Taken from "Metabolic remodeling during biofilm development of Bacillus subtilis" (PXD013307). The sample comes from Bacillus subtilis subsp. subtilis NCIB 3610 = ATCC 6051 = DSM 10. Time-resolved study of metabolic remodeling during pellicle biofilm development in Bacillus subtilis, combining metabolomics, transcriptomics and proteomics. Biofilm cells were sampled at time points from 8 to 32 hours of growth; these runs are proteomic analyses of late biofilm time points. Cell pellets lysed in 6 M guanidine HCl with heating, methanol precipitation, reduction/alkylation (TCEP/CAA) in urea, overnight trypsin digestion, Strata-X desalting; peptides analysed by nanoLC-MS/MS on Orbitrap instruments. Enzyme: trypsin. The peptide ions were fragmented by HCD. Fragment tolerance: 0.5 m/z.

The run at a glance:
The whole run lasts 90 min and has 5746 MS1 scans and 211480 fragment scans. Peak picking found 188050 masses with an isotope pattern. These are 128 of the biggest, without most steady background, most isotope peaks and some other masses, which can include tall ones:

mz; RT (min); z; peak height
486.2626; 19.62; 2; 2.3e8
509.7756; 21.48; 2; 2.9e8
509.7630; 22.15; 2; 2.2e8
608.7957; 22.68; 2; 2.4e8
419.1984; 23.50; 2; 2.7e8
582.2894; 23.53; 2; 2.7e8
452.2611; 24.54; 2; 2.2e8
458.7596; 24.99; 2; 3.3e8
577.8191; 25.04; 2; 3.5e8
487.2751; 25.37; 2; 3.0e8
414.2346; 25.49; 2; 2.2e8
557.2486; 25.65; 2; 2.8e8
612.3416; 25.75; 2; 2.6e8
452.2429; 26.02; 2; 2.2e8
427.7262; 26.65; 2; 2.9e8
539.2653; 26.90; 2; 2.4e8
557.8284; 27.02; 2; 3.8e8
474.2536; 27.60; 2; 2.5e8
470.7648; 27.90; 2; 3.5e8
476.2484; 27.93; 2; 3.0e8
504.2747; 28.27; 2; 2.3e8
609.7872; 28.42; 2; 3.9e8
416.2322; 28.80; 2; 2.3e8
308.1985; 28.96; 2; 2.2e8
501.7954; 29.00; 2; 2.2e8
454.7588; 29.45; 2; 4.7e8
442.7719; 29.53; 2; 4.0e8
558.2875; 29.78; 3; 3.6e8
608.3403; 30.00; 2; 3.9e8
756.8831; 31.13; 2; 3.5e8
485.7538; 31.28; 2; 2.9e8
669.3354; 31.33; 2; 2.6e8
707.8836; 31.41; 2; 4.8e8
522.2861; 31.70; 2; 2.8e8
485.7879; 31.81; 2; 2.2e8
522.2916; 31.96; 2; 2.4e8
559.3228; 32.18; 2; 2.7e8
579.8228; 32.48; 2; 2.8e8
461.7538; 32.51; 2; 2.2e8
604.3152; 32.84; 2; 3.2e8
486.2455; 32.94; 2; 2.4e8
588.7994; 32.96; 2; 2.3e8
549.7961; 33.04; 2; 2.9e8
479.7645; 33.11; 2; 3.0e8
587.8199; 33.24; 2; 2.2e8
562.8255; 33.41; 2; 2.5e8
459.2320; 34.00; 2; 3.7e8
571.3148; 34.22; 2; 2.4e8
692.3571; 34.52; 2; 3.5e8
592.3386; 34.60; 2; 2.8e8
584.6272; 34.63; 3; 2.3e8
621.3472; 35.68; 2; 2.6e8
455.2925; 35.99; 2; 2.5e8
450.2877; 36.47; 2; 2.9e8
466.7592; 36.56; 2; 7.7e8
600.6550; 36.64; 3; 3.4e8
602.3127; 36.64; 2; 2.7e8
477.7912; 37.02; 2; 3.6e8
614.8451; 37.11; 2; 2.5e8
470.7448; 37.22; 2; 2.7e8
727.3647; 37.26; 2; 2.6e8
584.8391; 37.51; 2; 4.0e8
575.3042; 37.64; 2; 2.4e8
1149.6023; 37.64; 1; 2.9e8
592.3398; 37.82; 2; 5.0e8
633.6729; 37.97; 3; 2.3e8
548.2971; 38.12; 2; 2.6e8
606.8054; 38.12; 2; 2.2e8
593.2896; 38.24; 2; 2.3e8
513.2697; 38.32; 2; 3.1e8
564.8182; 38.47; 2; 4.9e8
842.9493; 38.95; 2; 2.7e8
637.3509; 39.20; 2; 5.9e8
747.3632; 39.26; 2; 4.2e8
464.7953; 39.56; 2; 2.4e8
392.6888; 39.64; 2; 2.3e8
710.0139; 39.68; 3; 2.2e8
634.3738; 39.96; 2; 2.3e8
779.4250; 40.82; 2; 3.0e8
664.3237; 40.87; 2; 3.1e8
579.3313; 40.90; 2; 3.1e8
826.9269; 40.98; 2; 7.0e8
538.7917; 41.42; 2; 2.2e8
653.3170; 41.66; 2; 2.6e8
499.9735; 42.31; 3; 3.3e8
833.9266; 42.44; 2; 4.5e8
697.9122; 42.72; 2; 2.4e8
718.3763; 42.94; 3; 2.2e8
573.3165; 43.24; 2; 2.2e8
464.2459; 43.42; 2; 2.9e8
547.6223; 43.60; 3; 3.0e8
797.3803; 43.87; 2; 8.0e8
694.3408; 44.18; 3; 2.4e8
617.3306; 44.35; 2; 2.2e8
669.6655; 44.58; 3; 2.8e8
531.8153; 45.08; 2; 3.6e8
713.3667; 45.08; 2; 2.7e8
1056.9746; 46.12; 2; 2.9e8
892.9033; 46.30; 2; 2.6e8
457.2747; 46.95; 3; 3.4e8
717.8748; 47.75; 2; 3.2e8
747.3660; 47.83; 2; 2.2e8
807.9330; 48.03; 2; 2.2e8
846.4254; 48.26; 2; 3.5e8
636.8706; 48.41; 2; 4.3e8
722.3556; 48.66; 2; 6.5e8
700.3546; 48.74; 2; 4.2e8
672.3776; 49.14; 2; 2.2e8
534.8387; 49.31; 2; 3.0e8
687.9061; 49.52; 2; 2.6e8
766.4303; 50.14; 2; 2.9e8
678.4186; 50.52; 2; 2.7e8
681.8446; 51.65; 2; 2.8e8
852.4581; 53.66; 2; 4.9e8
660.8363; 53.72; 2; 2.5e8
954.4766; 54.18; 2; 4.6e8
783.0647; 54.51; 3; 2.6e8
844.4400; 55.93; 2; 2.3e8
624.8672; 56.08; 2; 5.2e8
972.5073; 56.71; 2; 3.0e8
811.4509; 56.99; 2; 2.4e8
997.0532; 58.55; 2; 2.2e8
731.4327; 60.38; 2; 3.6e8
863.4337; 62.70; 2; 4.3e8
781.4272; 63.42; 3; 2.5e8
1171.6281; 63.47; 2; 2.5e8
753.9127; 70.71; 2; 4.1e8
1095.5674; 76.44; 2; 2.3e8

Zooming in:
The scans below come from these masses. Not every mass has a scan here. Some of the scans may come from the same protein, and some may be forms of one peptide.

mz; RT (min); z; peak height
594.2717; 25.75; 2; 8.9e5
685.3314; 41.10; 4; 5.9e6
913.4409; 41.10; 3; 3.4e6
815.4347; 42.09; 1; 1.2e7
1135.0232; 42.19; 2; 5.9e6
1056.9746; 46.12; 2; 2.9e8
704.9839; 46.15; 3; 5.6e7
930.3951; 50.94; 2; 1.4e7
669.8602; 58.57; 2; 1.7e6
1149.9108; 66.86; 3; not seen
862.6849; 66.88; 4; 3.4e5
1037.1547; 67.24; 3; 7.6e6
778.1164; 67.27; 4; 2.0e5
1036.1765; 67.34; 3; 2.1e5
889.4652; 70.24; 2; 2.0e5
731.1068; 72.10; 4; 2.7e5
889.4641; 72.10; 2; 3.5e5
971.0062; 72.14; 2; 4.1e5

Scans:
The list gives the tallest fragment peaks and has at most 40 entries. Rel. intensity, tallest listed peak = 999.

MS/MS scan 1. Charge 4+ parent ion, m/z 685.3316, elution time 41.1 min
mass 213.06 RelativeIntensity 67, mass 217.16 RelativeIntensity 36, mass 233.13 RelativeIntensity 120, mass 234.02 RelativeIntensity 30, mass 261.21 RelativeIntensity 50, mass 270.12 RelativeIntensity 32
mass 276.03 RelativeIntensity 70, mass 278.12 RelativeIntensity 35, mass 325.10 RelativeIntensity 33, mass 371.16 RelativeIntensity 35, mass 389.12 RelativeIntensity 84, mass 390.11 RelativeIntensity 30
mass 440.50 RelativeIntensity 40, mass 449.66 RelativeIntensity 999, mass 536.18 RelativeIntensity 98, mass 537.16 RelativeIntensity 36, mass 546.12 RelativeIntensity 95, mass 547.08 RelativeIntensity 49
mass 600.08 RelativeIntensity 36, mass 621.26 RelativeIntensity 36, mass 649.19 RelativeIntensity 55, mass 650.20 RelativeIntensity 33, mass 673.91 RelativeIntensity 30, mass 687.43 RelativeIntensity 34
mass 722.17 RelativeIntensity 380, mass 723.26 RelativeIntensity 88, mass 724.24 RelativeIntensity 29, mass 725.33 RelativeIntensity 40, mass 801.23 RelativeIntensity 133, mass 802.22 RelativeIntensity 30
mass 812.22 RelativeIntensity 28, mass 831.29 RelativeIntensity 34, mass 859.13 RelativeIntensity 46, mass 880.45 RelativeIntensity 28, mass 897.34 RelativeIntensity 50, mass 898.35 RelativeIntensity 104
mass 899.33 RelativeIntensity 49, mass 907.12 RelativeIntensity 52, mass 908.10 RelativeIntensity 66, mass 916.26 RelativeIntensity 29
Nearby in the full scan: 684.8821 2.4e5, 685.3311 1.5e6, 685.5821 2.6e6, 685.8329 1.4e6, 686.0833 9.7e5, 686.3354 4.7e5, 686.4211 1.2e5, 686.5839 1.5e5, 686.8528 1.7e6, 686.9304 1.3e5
Matches:
1. FIC[+57.0215]DIYNPDGTPFEGDPRNNLKR (90%)
Protein: Glutamine synthetase (glnA, P12425)
Annotated peaks: 233.13 (a2), 261.21 (b2), 449.66 (y11^3 or y7^2), 536.18 (b4), 537.16 (b4 iso1), 649.19 (b5), 722.17 (y12^2), 801.23 (y14^2), 812.22 (b6), 880.45 (y7-NH3), 897.34 (y7), 907.12 (y16^2)

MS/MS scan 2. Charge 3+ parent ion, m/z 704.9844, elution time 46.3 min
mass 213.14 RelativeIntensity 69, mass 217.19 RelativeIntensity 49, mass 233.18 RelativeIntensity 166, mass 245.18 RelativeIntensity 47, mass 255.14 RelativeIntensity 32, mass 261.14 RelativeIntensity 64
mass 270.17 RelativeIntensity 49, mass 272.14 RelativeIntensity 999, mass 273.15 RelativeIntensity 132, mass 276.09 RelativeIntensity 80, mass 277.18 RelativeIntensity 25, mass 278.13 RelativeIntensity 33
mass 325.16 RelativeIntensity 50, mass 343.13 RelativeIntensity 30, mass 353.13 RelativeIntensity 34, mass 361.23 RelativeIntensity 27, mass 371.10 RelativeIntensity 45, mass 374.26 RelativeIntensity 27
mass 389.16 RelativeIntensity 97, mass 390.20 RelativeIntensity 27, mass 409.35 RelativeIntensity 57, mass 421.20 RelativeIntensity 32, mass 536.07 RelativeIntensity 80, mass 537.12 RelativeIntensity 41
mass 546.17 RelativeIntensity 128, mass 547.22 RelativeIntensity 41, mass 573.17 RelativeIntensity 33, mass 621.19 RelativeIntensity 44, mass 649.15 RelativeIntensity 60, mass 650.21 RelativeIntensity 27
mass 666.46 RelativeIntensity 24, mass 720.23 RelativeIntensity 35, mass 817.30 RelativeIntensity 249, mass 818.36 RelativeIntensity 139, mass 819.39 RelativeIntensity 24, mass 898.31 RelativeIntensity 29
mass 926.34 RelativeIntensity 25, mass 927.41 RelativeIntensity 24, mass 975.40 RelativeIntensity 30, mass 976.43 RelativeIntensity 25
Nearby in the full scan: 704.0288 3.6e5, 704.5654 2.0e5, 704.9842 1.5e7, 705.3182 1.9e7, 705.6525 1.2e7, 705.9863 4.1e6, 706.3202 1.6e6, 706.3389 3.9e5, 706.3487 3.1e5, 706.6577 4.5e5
Relative to scan 1, this peptide measures about 625.37 Da lighter. The peaks in common include that scan's b2 and b4. Shifted by that mass: scan 1's y7 to 272.14 (y2 here).
Matches:
1. FIC[+57.0215]DIYNPDGTPFEGDPR (99%)
Protein: Glutamine synthetase (glnA, P12425)
Annotated peaks: 233.18 (a2), 255.14 (y2-NH3), 261.14 (b2), 272.14 (y2), 421.20 (b3), 536.07 (b4), 546.17 (y10^2), 573.17 (y5), 621.19 (a5), 720.23 (y6), 817.30 (y7), 818.36 (y7 iso1), 898.31 (a7), 926.34 (b7), 975.40 (y9)

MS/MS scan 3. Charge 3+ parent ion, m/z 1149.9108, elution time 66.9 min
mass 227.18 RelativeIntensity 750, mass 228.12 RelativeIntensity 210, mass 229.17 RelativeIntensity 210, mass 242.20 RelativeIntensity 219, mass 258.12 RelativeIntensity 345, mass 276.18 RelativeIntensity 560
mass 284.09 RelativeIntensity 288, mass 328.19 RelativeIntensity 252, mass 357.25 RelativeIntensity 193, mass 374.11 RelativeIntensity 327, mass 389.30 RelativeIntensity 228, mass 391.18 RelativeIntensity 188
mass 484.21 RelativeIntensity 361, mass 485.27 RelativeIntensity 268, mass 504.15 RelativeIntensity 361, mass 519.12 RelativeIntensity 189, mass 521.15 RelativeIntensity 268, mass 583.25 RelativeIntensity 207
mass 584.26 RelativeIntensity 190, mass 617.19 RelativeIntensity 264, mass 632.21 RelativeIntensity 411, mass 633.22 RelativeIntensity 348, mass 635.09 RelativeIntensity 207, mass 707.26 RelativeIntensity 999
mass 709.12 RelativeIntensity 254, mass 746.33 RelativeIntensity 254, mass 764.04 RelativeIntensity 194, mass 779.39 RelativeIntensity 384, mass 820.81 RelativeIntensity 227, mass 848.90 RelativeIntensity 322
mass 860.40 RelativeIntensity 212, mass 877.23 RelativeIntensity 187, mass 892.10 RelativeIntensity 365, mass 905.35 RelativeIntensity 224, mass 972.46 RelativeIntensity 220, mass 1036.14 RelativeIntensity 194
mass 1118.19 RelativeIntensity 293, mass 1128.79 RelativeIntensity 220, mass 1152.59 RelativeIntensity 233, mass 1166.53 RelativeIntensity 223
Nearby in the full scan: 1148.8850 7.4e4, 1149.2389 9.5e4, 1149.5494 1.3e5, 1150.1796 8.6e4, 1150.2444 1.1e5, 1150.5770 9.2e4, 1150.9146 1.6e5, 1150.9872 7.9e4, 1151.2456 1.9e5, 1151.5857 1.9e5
Matches:
1. ILKEMEDLGFSDFNLGPEPEFFLFKLDEK (90%)
Protein: Glutamine synthetase (glnA, P12425)
Annotated peaks: 227.18 (b2), 276.18 (y2), 374.11 (y3-NH3), 391.18 (y3), 484.21 (b4), 504.15 (y4), 632.21 (y5), 779.39 (y6), 820.81 (b14^2), 848.90 (y14^2), 877.23 (b15^2), 892.10 (y7), 905.35 (b16^2 or y15^2), 972.46 (b8)

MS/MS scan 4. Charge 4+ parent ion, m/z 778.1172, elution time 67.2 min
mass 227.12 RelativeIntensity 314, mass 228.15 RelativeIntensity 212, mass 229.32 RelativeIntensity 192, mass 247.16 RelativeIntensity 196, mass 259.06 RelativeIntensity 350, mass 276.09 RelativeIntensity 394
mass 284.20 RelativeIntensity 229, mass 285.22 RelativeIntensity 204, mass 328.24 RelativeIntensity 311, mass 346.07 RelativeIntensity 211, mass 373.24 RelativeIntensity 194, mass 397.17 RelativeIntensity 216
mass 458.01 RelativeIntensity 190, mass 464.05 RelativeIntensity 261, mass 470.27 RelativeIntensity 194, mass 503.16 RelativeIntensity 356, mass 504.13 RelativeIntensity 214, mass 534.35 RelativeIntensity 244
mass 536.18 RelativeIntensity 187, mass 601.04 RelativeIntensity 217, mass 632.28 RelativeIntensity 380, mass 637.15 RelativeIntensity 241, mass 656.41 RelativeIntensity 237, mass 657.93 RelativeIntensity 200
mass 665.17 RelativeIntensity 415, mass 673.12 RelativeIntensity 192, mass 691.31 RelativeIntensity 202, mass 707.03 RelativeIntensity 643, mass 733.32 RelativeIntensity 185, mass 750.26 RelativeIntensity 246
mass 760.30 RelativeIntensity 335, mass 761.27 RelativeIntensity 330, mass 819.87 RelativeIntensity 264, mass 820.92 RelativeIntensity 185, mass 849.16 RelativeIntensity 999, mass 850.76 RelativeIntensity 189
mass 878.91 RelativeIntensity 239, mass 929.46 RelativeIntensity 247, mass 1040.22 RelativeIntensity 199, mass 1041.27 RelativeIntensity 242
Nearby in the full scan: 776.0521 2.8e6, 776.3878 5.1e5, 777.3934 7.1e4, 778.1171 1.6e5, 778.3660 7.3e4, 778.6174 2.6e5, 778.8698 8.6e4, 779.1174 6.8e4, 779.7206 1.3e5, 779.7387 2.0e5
Matches:
1. EM[+15.9949]EDLGFSDFNLGPEPEFFLFKLDEK (90%)
Protein: Glutamine synthetase (glnA, P12425)
Annotated peaks: 259.06 (b2-H2O or y2-NH3), 276.09 (y2), 503.16 (b4-H2O), 632.28 (y5), 673.12 (b6-H2O), 691.31 (b6), 707.03 (y11^2), 819.87 (y13^2), 1040.22 (b9)

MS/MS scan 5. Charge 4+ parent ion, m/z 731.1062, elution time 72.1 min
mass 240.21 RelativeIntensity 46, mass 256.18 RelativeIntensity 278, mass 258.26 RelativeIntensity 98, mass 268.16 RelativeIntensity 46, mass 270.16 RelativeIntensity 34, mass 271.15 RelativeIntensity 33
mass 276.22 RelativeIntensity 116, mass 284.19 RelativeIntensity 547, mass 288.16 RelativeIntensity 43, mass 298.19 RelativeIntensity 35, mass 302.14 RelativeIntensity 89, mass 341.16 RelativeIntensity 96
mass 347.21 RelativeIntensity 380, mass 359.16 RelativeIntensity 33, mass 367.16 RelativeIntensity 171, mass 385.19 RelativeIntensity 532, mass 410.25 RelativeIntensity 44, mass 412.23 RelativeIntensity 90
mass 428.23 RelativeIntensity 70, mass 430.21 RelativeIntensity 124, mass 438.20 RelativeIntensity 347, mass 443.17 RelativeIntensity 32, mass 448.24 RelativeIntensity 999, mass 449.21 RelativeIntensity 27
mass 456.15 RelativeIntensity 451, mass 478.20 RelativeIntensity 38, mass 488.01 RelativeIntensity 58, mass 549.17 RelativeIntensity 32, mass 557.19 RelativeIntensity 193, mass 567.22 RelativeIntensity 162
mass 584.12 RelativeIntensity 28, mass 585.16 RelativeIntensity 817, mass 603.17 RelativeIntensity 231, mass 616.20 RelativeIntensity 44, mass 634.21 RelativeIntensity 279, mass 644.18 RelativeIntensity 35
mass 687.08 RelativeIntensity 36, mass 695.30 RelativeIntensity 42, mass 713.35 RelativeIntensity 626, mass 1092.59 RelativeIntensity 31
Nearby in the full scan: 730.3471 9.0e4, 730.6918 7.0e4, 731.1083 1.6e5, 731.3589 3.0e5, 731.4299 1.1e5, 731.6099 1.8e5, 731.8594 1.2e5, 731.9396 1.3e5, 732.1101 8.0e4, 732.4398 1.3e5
Matches:
1. IEESDMYLYPDLNTFVIFPWTAEK (45%)
Protein: Glutamine synthetase (glnA, P12425), if the peptide is right
Annotated peaks: 258.26 (y2-H2O), 276.22 (y2), 347.21 (y3), 430.21 (y4-H2O), 448.24 (y4), 449.21 (y4 iso1), 557.19 (b5-NH3), 616.20 (y5-H2O), 634.21 (y5), 713.35 (y6-H2O)

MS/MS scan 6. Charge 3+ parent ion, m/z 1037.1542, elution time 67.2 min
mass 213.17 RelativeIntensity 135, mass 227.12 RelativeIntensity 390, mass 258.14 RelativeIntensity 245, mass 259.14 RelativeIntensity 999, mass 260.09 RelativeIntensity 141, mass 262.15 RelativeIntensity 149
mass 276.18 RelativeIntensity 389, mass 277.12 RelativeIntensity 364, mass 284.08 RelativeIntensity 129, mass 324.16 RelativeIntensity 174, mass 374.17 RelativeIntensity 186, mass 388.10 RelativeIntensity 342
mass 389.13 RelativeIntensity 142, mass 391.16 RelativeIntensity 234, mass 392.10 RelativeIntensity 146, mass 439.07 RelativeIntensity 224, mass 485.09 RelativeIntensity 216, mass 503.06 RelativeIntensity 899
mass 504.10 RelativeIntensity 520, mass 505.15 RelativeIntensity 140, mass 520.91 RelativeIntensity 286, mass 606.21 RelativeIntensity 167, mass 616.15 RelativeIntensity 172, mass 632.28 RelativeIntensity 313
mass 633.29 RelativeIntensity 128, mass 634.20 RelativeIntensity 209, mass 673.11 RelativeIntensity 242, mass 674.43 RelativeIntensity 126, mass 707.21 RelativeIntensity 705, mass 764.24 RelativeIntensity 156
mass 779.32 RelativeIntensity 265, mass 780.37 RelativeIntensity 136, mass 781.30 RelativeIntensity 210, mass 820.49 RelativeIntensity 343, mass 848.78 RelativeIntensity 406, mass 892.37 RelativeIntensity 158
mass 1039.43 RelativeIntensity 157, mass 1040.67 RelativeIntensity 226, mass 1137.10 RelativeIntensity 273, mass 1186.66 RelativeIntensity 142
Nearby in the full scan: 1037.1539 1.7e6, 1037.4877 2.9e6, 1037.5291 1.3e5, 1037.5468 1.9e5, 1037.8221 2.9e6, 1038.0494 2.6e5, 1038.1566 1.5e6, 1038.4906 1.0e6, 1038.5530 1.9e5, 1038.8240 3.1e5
Same neutral mass as scan 4, in a different charge state and at about the same time. The peaks in common include scan 4's y2, y5 and y11^2.
Matches:
1. EM[+15.9949]EDLGFSDFNLGPEPEFFLFKLDEK (99%)
Protein: Glutamine synthetase (glnA, P12425)
Annotated peaks: 258.14 (y2-H2O), 259.14 (b2-H2O or y2-NH3), 276.18 (y2), 374.17 (y3-NH3), 388.10 (b3-H2O), 391.16 (y3), 503.06 (b4-H2O), 606.21 (a5), 616.15 (b5-H2O), 632.28 (y5), 633.29 (y5 iso1), 634.20 (b5), 673.11 (b6-H2O), 707.21 (y11^2), 779.32 (y6), 780.37 (y6 iso1), 848.78 (y14^2), 892.37 (y7), 1039.43 (y8), 1186.66 (y9)

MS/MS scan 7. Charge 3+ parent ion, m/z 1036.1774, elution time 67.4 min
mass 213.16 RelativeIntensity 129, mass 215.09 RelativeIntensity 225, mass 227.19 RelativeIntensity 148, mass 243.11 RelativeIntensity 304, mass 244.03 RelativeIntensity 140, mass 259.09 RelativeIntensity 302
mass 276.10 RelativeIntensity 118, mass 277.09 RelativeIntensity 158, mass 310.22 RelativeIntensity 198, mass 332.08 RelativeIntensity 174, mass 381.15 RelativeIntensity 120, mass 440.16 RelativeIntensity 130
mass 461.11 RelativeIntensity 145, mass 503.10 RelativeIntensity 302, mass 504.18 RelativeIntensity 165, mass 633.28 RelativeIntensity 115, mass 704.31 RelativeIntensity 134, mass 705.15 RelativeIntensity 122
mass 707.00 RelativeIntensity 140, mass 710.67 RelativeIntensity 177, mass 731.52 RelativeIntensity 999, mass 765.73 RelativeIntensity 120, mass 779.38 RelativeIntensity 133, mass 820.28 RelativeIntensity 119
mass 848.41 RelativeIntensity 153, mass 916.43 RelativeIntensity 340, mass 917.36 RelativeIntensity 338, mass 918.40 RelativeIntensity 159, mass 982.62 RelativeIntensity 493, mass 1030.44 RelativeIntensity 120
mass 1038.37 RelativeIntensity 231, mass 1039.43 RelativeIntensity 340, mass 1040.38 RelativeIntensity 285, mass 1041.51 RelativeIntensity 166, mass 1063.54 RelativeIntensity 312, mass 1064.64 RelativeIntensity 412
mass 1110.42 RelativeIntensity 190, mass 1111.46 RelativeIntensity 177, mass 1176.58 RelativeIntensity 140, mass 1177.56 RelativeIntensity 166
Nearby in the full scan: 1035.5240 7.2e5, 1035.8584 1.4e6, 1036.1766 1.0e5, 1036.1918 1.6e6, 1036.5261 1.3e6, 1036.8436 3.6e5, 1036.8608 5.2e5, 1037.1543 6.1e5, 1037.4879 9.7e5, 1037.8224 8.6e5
Matches:
1. IEESDMYLYPDLNTFVIFPWTAEKGK (90%)
Protein: Glutamine synthetase (glnA, P12425)
Annotated peaks: 215.09 (a2), 243.11 (b2), 332.08 (y3), 461.11 (y4), 633.28 (y6), 916.43 (y8), 1030.44 (parent-H2O^3), 1063.54 (y9), 1176.58 (y10)

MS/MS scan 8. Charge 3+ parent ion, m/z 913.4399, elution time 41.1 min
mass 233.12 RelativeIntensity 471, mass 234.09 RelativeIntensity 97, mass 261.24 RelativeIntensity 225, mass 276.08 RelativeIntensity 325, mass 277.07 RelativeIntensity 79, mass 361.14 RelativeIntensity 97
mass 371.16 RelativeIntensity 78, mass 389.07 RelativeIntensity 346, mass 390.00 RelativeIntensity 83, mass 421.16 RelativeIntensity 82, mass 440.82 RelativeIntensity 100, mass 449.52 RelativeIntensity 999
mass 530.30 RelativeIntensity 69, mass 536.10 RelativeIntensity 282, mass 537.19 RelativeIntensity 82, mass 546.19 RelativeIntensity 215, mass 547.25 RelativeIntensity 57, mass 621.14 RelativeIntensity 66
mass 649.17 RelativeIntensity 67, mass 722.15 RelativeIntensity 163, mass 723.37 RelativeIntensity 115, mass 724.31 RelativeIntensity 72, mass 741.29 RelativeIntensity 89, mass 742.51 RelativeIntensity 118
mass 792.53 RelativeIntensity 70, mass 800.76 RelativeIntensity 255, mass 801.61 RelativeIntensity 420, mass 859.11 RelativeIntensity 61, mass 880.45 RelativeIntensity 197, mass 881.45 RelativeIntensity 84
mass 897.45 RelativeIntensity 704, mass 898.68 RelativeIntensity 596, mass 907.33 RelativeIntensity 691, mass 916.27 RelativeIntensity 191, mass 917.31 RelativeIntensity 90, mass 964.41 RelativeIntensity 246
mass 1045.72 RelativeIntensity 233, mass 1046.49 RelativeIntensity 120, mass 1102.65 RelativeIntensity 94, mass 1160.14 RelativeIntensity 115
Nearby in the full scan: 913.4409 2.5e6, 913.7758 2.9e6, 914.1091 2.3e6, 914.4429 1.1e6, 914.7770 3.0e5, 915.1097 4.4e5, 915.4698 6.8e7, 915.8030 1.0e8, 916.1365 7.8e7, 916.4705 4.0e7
Same neutral mass as scan 1, in a different charge state and at about the same time. Recurring here: scan 1's b2, b4, y7 and y12^2.
Matches:
1. FIC[+57.0215]DIYNPDGTPFEGDPRNNLKR (90%)
Protein: Glutamine synthetase (glnA, P12425)
Annotated peaks: 233.12 (a2), 261.24 (b2), 421.16 (b3), 449.52 (y11^3 or y7^2), 530.30 (y4), 536.10 (b4), 537.19 (b4 iso1), 722.15 (y12^2), 800.76 (y14^2 or y6), 880.45 (y7-NH3), 881.45 (y7-NH3 iso1), 897.45 (y7), 964.41 (y17^2), 1045.72 (y18^2)

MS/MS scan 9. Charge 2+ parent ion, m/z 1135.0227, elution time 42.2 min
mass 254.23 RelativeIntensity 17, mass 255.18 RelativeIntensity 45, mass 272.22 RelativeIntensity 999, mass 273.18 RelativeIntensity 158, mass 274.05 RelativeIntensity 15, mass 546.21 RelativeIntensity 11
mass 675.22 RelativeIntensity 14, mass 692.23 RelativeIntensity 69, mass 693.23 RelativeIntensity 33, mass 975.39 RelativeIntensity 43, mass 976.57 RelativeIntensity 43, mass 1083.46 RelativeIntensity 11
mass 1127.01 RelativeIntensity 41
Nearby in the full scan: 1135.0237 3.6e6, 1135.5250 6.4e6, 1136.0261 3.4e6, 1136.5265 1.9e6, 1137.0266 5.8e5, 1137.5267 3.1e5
Relative to scan 2, the neutral mass is about 156.10 Da heavier. Shared peaks include that scan's y2 and y9. Moved by the same mass: that scan's b4 to 692.23 (b5 here).
Matches:
1. RFIC[+57.0215]DIYNPDGTPFEGDPR (60%)
Protein: Glutamine synthetase (glnA, P12425), if the peptide is right
Annotated peaks: 254.23 (y2-H2O), 255.18 (y2-NH3), 272.22 (y2), 675.22 (b5-NH3), 692.23 (b5), 693.23 (b5 iso1), 975.39 (y9)

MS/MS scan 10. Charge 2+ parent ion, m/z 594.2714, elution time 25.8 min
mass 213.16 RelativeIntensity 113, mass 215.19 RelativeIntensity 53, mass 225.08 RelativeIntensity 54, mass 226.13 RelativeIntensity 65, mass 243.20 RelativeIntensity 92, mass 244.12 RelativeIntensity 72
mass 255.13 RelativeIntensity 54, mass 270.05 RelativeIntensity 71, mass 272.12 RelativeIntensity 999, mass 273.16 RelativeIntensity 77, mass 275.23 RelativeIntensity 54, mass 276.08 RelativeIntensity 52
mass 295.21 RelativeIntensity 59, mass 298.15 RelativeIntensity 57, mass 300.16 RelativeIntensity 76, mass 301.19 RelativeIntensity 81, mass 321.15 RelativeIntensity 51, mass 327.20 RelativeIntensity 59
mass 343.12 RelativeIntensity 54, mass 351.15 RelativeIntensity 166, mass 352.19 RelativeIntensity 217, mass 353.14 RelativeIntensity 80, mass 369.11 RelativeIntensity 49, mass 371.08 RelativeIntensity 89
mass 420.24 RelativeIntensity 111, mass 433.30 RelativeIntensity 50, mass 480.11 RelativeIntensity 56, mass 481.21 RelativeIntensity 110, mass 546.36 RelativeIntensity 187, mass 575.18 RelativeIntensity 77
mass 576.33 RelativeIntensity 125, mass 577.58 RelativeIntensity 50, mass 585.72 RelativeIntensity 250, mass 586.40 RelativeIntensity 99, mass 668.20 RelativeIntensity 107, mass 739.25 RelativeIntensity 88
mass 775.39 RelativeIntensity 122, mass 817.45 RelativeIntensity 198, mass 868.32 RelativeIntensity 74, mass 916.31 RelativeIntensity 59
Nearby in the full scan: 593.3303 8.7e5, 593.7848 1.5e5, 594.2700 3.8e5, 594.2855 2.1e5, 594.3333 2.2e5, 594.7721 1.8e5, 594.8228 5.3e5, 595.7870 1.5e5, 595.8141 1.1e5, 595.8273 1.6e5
Matches:
1. PDGTPFEGDPR (65%)
Protein: Glutamine synthetase (glnA, P12425), if the peptide is right
Annotated peaks: 213.16 (b2), 255.13 (y2-NH3), 270.05 (b3), 272.12 (y2), 343.12 (a4), 369.11 (y3-H2O), 371.08 (b4), 817.45 (y7), 916.31 (b9)

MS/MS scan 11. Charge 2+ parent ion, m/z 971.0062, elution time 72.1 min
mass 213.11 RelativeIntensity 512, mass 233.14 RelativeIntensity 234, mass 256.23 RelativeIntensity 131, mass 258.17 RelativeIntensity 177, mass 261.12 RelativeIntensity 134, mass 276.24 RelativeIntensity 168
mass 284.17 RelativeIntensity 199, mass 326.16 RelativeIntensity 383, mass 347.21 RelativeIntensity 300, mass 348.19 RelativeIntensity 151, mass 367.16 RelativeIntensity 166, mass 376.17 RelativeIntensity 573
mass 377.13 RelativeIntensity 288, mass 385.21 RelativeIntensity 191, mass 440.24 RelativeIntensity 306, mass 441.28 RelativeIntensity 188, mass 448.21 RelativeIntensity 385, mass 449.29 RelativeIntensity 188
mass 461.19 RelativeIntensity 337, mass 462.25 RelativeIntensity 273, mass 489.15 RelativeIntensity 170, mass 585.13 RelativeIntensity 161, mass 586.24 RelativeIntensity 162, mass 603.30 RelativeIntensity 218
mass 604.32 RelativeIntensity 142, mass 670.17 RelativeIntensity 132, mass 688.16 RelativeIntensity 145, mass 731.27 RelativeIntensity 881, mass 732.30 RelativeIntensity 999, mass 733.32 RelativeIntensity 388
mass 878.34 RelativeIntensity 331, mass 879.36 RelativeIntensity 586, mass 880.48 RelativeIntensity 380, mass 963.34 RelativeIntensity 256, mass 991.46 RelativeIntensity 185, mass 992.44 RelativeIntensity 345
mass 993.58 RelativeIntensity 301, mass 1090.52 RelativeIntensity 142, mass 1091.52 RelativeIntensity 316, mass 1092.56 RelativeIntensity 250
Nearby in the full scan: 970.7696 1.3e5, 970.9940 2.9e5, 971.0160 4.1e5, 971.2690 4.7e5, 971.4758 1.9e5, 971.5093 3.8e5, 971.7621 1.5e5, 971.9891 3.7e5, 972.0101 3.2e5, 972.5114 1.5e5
Matches:
1. YPDLNTFVIFPWTAEK (90%)
Protein: Glutamine synthetase (glnA, P12425)
Annotated peaks: 233.14 (a2), 258.17 (y2-H2O), 261.12 (b2), 276.24 (y2), 347.21 (y3), 376.17 (b3), 448.21 (y4), 461.19 (a4), 489.15 (b4), 585.13 (b5-H2O), 586.24 (b5-NH3), 603.30 (b5), 670.17 (y11^2), 731.27 (y6), 878.34 (y7), 991.46 (y8), 1090.52 (y9)

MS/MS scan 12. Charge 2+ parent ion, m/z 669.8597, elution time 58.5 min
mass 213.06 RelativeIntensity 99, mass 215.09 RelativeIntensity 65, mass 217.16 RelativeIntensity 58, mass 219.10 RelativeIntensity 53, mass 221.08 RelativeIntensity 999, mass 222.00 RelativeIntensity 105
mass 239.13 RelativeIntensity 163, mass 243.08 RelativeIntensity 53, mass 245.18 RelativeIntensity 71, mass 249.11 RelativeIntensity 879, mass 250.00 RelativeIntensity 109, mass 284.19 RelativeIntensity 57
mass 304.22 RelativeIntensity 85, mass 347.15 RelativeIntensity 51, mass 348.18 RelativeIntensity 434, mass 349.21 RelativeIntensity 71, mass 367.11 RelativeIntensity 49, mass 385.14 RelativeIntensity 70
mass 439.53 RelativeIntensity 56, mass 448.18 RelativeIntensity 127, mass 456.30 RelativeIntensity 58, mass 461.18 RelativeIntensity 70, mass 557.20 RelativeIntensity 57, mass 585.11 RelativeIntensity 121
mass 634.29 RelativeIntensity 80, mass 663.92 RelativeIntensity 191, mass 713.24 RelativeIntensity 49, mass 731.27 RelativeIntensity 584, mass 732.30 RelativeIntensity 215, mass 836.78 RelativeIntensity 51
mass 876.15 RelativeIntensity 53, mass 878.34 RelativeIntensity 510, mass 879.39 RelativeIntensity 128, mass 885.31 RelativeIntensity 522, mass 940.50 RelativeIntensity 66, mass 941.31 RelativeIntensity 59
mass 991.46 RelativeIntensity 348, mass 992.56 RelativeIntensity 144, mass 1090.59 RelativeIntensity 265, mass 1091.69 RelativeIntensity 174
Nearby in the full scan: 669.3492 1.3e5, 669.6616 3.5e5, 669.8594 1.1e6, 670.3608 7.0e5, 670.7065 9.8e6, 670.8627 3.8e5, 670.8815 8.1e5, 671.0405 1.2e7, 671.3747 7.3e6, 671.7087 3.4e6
Compared with scan 11, the neutral mass is about 602.29 Da lighter. Shared peaks include scan 11's y3, y4, y6, y7, y8 and y9.
Matches:
1. TFVIFPWTAEK (99%)
Protein: Glutamine synthetase (glnA, P12425)
Annotated peaks: 221.08 (a2), 249.11 (b2), 347.15 (y3), 348.18 (b3), 448.18 (y4), 461.18 (b4), 634.29 (y5), 713.24 (y6-H2O), 731.27 (y6), 732.30 (y6 iso1), 878.34 (y7), 879.39 (y7 iso1), 991.46 (y8), 1090.59 (y9), 1091.69 (y9 iso1)

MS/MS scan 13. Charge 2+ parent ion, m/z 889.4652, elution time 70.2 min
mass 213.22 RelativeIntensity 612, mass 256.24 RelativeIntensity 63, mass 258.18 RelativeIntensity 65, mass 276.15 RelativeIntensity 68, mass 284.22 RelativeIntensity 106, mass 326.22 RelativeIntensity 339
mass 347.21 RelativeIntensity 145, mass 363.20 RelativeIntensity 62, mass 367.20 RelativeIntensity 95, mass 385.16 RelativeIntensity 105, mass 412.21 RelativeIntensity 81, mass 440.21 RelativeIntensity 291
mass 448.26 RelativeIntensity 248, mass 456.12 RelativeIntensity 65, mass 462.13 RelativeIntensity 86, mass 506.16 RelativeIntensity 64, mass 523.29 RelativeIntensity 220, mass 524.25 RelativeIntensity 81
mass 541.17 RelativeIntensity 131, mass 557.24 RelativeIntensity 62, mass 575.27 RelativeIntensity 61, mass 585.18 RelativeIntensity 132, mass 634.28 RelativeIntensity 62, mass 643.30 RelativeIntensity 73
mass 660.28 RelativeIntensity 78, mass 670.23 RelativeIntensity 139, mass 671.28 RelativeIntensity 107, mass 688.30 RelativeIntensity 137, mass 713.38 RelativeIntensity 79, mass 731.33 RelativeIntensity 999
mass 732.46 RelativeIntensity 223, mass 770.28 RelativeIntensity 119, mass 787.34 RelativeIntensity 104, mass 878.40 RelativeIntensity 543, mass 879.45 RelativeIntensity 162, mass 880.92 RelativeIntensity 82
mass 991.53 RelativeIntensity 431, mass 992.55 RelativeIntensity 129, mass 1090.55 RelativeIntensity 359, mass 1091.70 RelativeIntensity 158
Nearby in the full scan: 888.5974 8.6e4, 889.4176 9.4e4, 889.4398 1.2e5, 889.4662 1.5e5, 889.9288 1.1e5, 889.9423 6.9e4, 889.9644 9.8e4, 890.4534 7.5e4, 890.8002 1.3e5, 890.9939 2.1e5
Relative to scan 11, this peptide measures about 163.08 Da lighter. Recurring here: scan 11's y2, y3, y4, y6, y7, y8 and y9. Moved by the same mass: that scan's b3 to 213.22 (b2 here), b4 to 326.22 (b3 here), b5 to 440.21 (b4 here).
Matches:
1. PDLNTFVIFPWTAEK (99%)
Protein: Glutamine synthetase (glnA, P12425)
Annotated peaks: 213.22 (b2), 258.18 (y2-H2O), 276.15 (y2), 326.22 (b3), 347.21 (y3), 412.21 (a4), 440.21 (b4), 448.26 (y4), 523.29 (b5-H2O), 541.17 (b5), 634.28 (y5), 660.28 (a6), 670.23 (b6-H2O), 688.30 (b6), 713.38 (y6-H2O), 731.33 (y6), 732.46 (y6 iso1), 770.28 (b7-NH3), 787.34 (b7), 878.40 (y7), 879.45 (y7 iso1), 991.53 (y8), 992.55 (y8 iso1), 1090.55 (y9), 1091.70 (y9 iso1)

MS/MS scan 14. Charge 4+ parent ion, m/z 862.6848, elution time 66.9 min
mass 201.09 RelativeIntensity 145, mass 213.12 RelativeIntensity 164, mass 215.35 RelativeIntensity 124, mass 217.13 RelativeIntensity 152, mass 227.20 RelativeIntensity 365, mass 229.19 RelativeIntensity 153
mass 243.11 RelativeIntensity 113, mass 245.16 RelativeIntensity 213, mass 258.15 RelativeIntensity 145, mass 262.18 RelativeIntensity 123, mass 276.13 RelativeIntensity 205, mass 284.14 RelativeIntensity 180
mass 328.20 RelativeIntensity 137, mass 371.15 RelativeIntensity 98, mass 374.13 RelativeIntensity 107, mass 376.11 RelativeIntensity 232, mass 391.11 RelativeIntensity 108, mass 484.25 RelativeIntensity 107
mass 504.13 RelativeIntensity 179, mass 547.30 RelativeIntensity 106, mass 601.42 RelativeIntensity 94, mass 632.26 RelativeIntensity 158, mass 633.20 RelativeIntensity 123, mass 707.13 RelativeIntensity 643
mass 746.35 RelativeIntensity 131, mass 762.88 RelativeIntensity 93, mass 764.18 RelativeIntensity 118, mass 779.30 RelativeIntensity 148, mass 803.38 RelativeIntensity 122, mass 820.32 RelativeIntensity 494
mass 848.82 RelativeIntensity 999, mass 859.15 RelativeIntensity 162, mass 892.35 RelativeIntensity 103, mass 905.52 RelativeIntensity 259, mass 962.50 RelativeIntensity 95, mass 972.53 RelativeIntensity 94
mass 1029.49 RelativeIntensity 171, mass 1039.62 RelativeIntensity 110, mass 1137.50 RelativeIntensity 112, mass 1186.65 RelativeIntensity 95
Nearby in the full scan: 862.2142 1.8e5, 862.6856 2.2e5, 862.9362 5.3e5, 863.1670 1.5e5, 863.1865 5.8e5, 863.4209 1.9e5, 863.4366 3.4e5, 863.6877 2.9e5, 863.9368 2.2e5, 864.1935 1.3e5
The same neutral mass as scan 3, in a different charge state and at about the same time. The peaks in common include scan 3's b14^2, y2, y3, y4, y5, y6, y7 and y14^2.
Matches:
1. ILKEMEDLGFSDFNLGPEPEFFLFKLDEK (99%)
Protein: Glutamine synthetase (glnA, P12425)
Annotated peaks: 227.20 (b2), 276.13 (y2), 374.13 (y3-NH3), 391.11 (y3), 484.25 (b4), 504.13 (y4), 632.26 (y5), 707.13 (y11^2), 779.30 (y6), 820.32 (b14^2), 848.82 (y14^2), 859.15 (b7), 892.35 (y7), 962.50 (y16^2), 972.53 (b8), 1029.49 (b9), 1039.62 (y8), 1186.65 (y9)

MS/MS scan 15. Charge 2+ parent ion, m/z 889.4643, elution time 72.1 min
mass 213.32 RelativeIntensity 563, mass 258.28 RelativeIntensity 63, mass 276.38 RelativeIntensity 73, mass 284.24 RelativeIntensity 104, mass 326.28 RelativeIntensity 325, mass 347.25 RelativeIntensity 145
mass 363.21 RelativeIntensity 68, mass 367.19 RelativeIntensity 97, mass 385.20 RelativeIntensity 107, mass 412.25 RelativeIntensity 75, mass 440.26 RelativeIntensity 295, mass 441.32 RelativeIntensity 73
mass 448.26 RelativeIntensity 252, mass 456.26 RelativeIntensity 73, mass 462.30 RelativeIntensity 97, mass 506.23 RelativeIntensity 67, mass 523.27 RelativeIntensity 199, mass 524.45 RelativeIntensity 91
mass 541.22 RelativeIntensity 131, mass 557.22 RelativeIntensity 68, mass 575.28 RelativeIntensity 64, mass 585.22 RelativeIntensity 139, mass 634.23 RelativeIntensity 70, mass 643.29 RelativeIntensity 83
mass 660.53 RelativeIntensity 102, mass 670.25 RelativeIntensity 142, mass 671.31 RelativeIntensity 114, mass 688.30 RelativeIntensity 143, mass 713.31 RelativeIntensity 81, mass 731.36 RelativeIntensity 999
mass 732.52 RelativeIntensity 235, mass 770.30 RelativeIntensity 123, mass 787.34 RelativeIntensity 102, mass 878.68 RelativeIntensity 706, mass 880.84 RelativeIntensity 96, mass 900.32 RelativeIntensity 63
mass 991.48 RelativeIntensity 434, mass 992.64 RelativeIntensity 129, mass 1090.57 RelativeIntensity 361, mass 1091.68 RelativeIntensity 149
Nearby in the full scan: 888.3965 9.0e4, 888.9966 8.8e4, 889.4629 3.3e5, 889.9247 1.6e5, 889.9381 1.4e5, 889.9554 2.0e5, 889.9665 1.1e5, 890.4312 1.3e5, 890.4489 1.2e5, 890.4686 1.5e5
Same precursor as scan 13, but 2 min later. Shared peaks include that scan's b7, y3, y4, y5, y6, y7, y8 and y9.
Matches:
1. PDLNTFVIFPWTAEK (99%)
Protein: Glutamine synthetase (glnA, P12425)
Annotated peaks: 258.28 (y2-H2O), 326.28 (b3), 347.25 (y3), 412.25 (a4), 440.26 (b4), 441.32 (b4 iso1), 448.26 (y4), 523.27 (b5-H2O), 524.45 (b5-H2O iso1), 541.22 (b5), 634.23 (y5), 670.25 (b6-H2O), 688.30 (b6), 713.31 (y6-H2O), 731.36 (y6), 732.52 (y6 iso1), 770.30 (b7-NH3), 787.34 (b7), 878.68 (y7), 991.48 (y8), 992.64 (y8 iso1), 1090.57 (y9), 1091.68 (y9 iso1)

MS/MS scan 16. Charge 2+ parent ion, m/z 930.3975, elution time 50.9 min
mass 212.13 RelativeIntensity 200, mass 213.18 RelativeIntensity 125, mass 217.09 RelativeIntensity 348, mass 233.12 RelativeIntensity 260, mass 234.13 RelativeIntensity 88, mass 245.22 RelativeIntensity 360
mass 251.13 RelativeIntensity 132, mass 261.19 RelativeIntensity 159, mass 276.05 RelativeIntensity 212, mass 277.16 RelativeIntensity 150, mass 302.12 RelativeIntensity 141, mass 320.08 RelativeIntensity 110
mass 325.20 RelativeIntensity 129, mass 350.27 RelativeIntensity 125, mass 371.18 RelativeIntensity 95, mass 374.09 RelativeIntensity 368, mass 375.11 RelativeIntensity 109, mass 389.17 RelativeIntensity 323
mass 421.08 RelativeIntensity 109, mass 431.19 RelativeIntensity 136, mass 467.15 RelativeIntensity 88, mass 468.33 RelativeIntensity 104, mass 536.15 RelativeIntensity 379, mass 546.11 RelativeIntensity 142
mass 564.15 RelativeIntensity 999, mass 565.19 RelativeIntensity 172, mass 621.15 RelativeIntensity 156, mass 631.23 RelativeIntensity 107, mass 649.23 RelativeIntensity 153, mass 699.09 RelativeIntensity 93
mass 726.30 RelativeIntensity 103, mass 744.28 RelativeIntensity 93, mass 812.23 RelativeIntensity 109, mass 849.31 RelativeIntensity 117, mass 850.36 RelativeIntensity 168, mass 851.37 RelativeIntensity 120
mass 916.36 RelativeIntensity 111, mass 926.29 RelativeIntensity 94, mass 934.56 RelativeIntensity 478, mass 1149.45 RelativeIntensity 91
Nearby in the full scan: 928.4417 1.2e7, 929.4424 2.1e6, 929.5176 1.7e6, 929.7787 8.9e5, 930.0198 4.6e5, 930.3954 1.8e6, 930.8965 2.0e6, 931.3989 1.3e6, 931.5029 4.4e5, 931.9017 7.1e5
Compared with scan 2, the neutral mass is about 253.15 Da lighter. Recurring here: scan 2's b2, b3, b4 and b7. Shifted by that mass: scan 2's y5 to 320.08 (y3 here), y6 to 467.15 (y4 here), y7 to 564.15 (y5 here).
Matches:
1. FIC[+57.0215]DIYNPDGTPFEGD (99%)
Protein: Glutamine synthetase (glnA, P12425)
Annotated peaks: 233.12 (a2), 261.19 (b2), 302.12 (y3-H2O), 320.08 (y3), 421.08 (b3), 467.15 (y4), 536.15 (b4), 546.11 (y5-H2O), 564.15 (y5), 565.19 (y5 iso1), 631.23 (b5-H2O), 649.23 (b5), 812.23 (b6), 926.29 (b7), 934.56 (y9)

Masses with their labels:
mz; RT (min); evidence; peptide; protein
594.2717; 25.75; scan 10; PDGTPFEGDPR (uncertain); glnA, if the peptide is right
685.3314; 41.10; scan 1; FIC[+57.0215]DIYNPDGTPFEGDPRNNLKR; glnA
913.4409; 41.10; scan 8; FIC[+57.0215]DIYNPDGTPFEGDPRNNLKR; glnA
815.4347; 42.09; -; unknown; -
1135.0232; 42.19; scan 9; RFIC[+57.0215]DIYNPDGTPFEGDPR (uncertain); glnA, if the peptide is right
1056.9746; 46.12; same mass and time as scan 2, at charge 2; FIC[+57.0215]DIYNPDGTPFEGDPR; glnA
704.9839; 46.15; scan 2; FIC[+57.0215]DIYNPDGTPFEGDPR; glnA
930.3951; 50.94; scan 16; FIC[+57.0215]DIYNPDGTPFEGD; glnA
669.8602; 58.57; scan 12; TFVIFPWTAEK; glnA
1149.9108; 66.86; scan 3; ILKEMEDLGFSDFNLGPEPEFFLFKLDEK; glnA
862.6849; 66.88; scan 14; ILKEMEDLGFSDFNLGPEPEFFLFKLDEK; glnA
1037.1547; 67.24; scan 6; EM[+15.9949]EDLGFSDFNLGPEPEFFLFKLDEK; glnA
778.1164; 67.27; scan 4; EM[+15.9949]EDLGFSDFNLGPEPEFFLFKLDEK; glnA
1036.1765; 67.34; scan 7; IEESDMYLYPDLNTFVIFPWTAEKGK; glnA
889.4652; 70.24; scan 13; PDLNTFVIFPWTAEK; glnA
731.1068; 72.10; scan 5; IEESDMYLYPDLNTFVIFPWTAEK (only a guess); glnA, if the peptide is right
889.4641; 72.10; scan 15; PDLNTFVIFPWTAEK; glnA
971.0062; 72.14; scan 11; YPDLNTFVIFPWTAEK; glnA

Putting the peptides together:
- Scans 1, 2, 3, 4, 6, 7, 8, 11, 12, 13, 14, 15 and 16: 9 peptides of Glutamine synthetase (glnA, P12425). These scans cover residues 63-88 and 92-143 of its 444 residues. Scans 5, 9 and 10 may belong here too.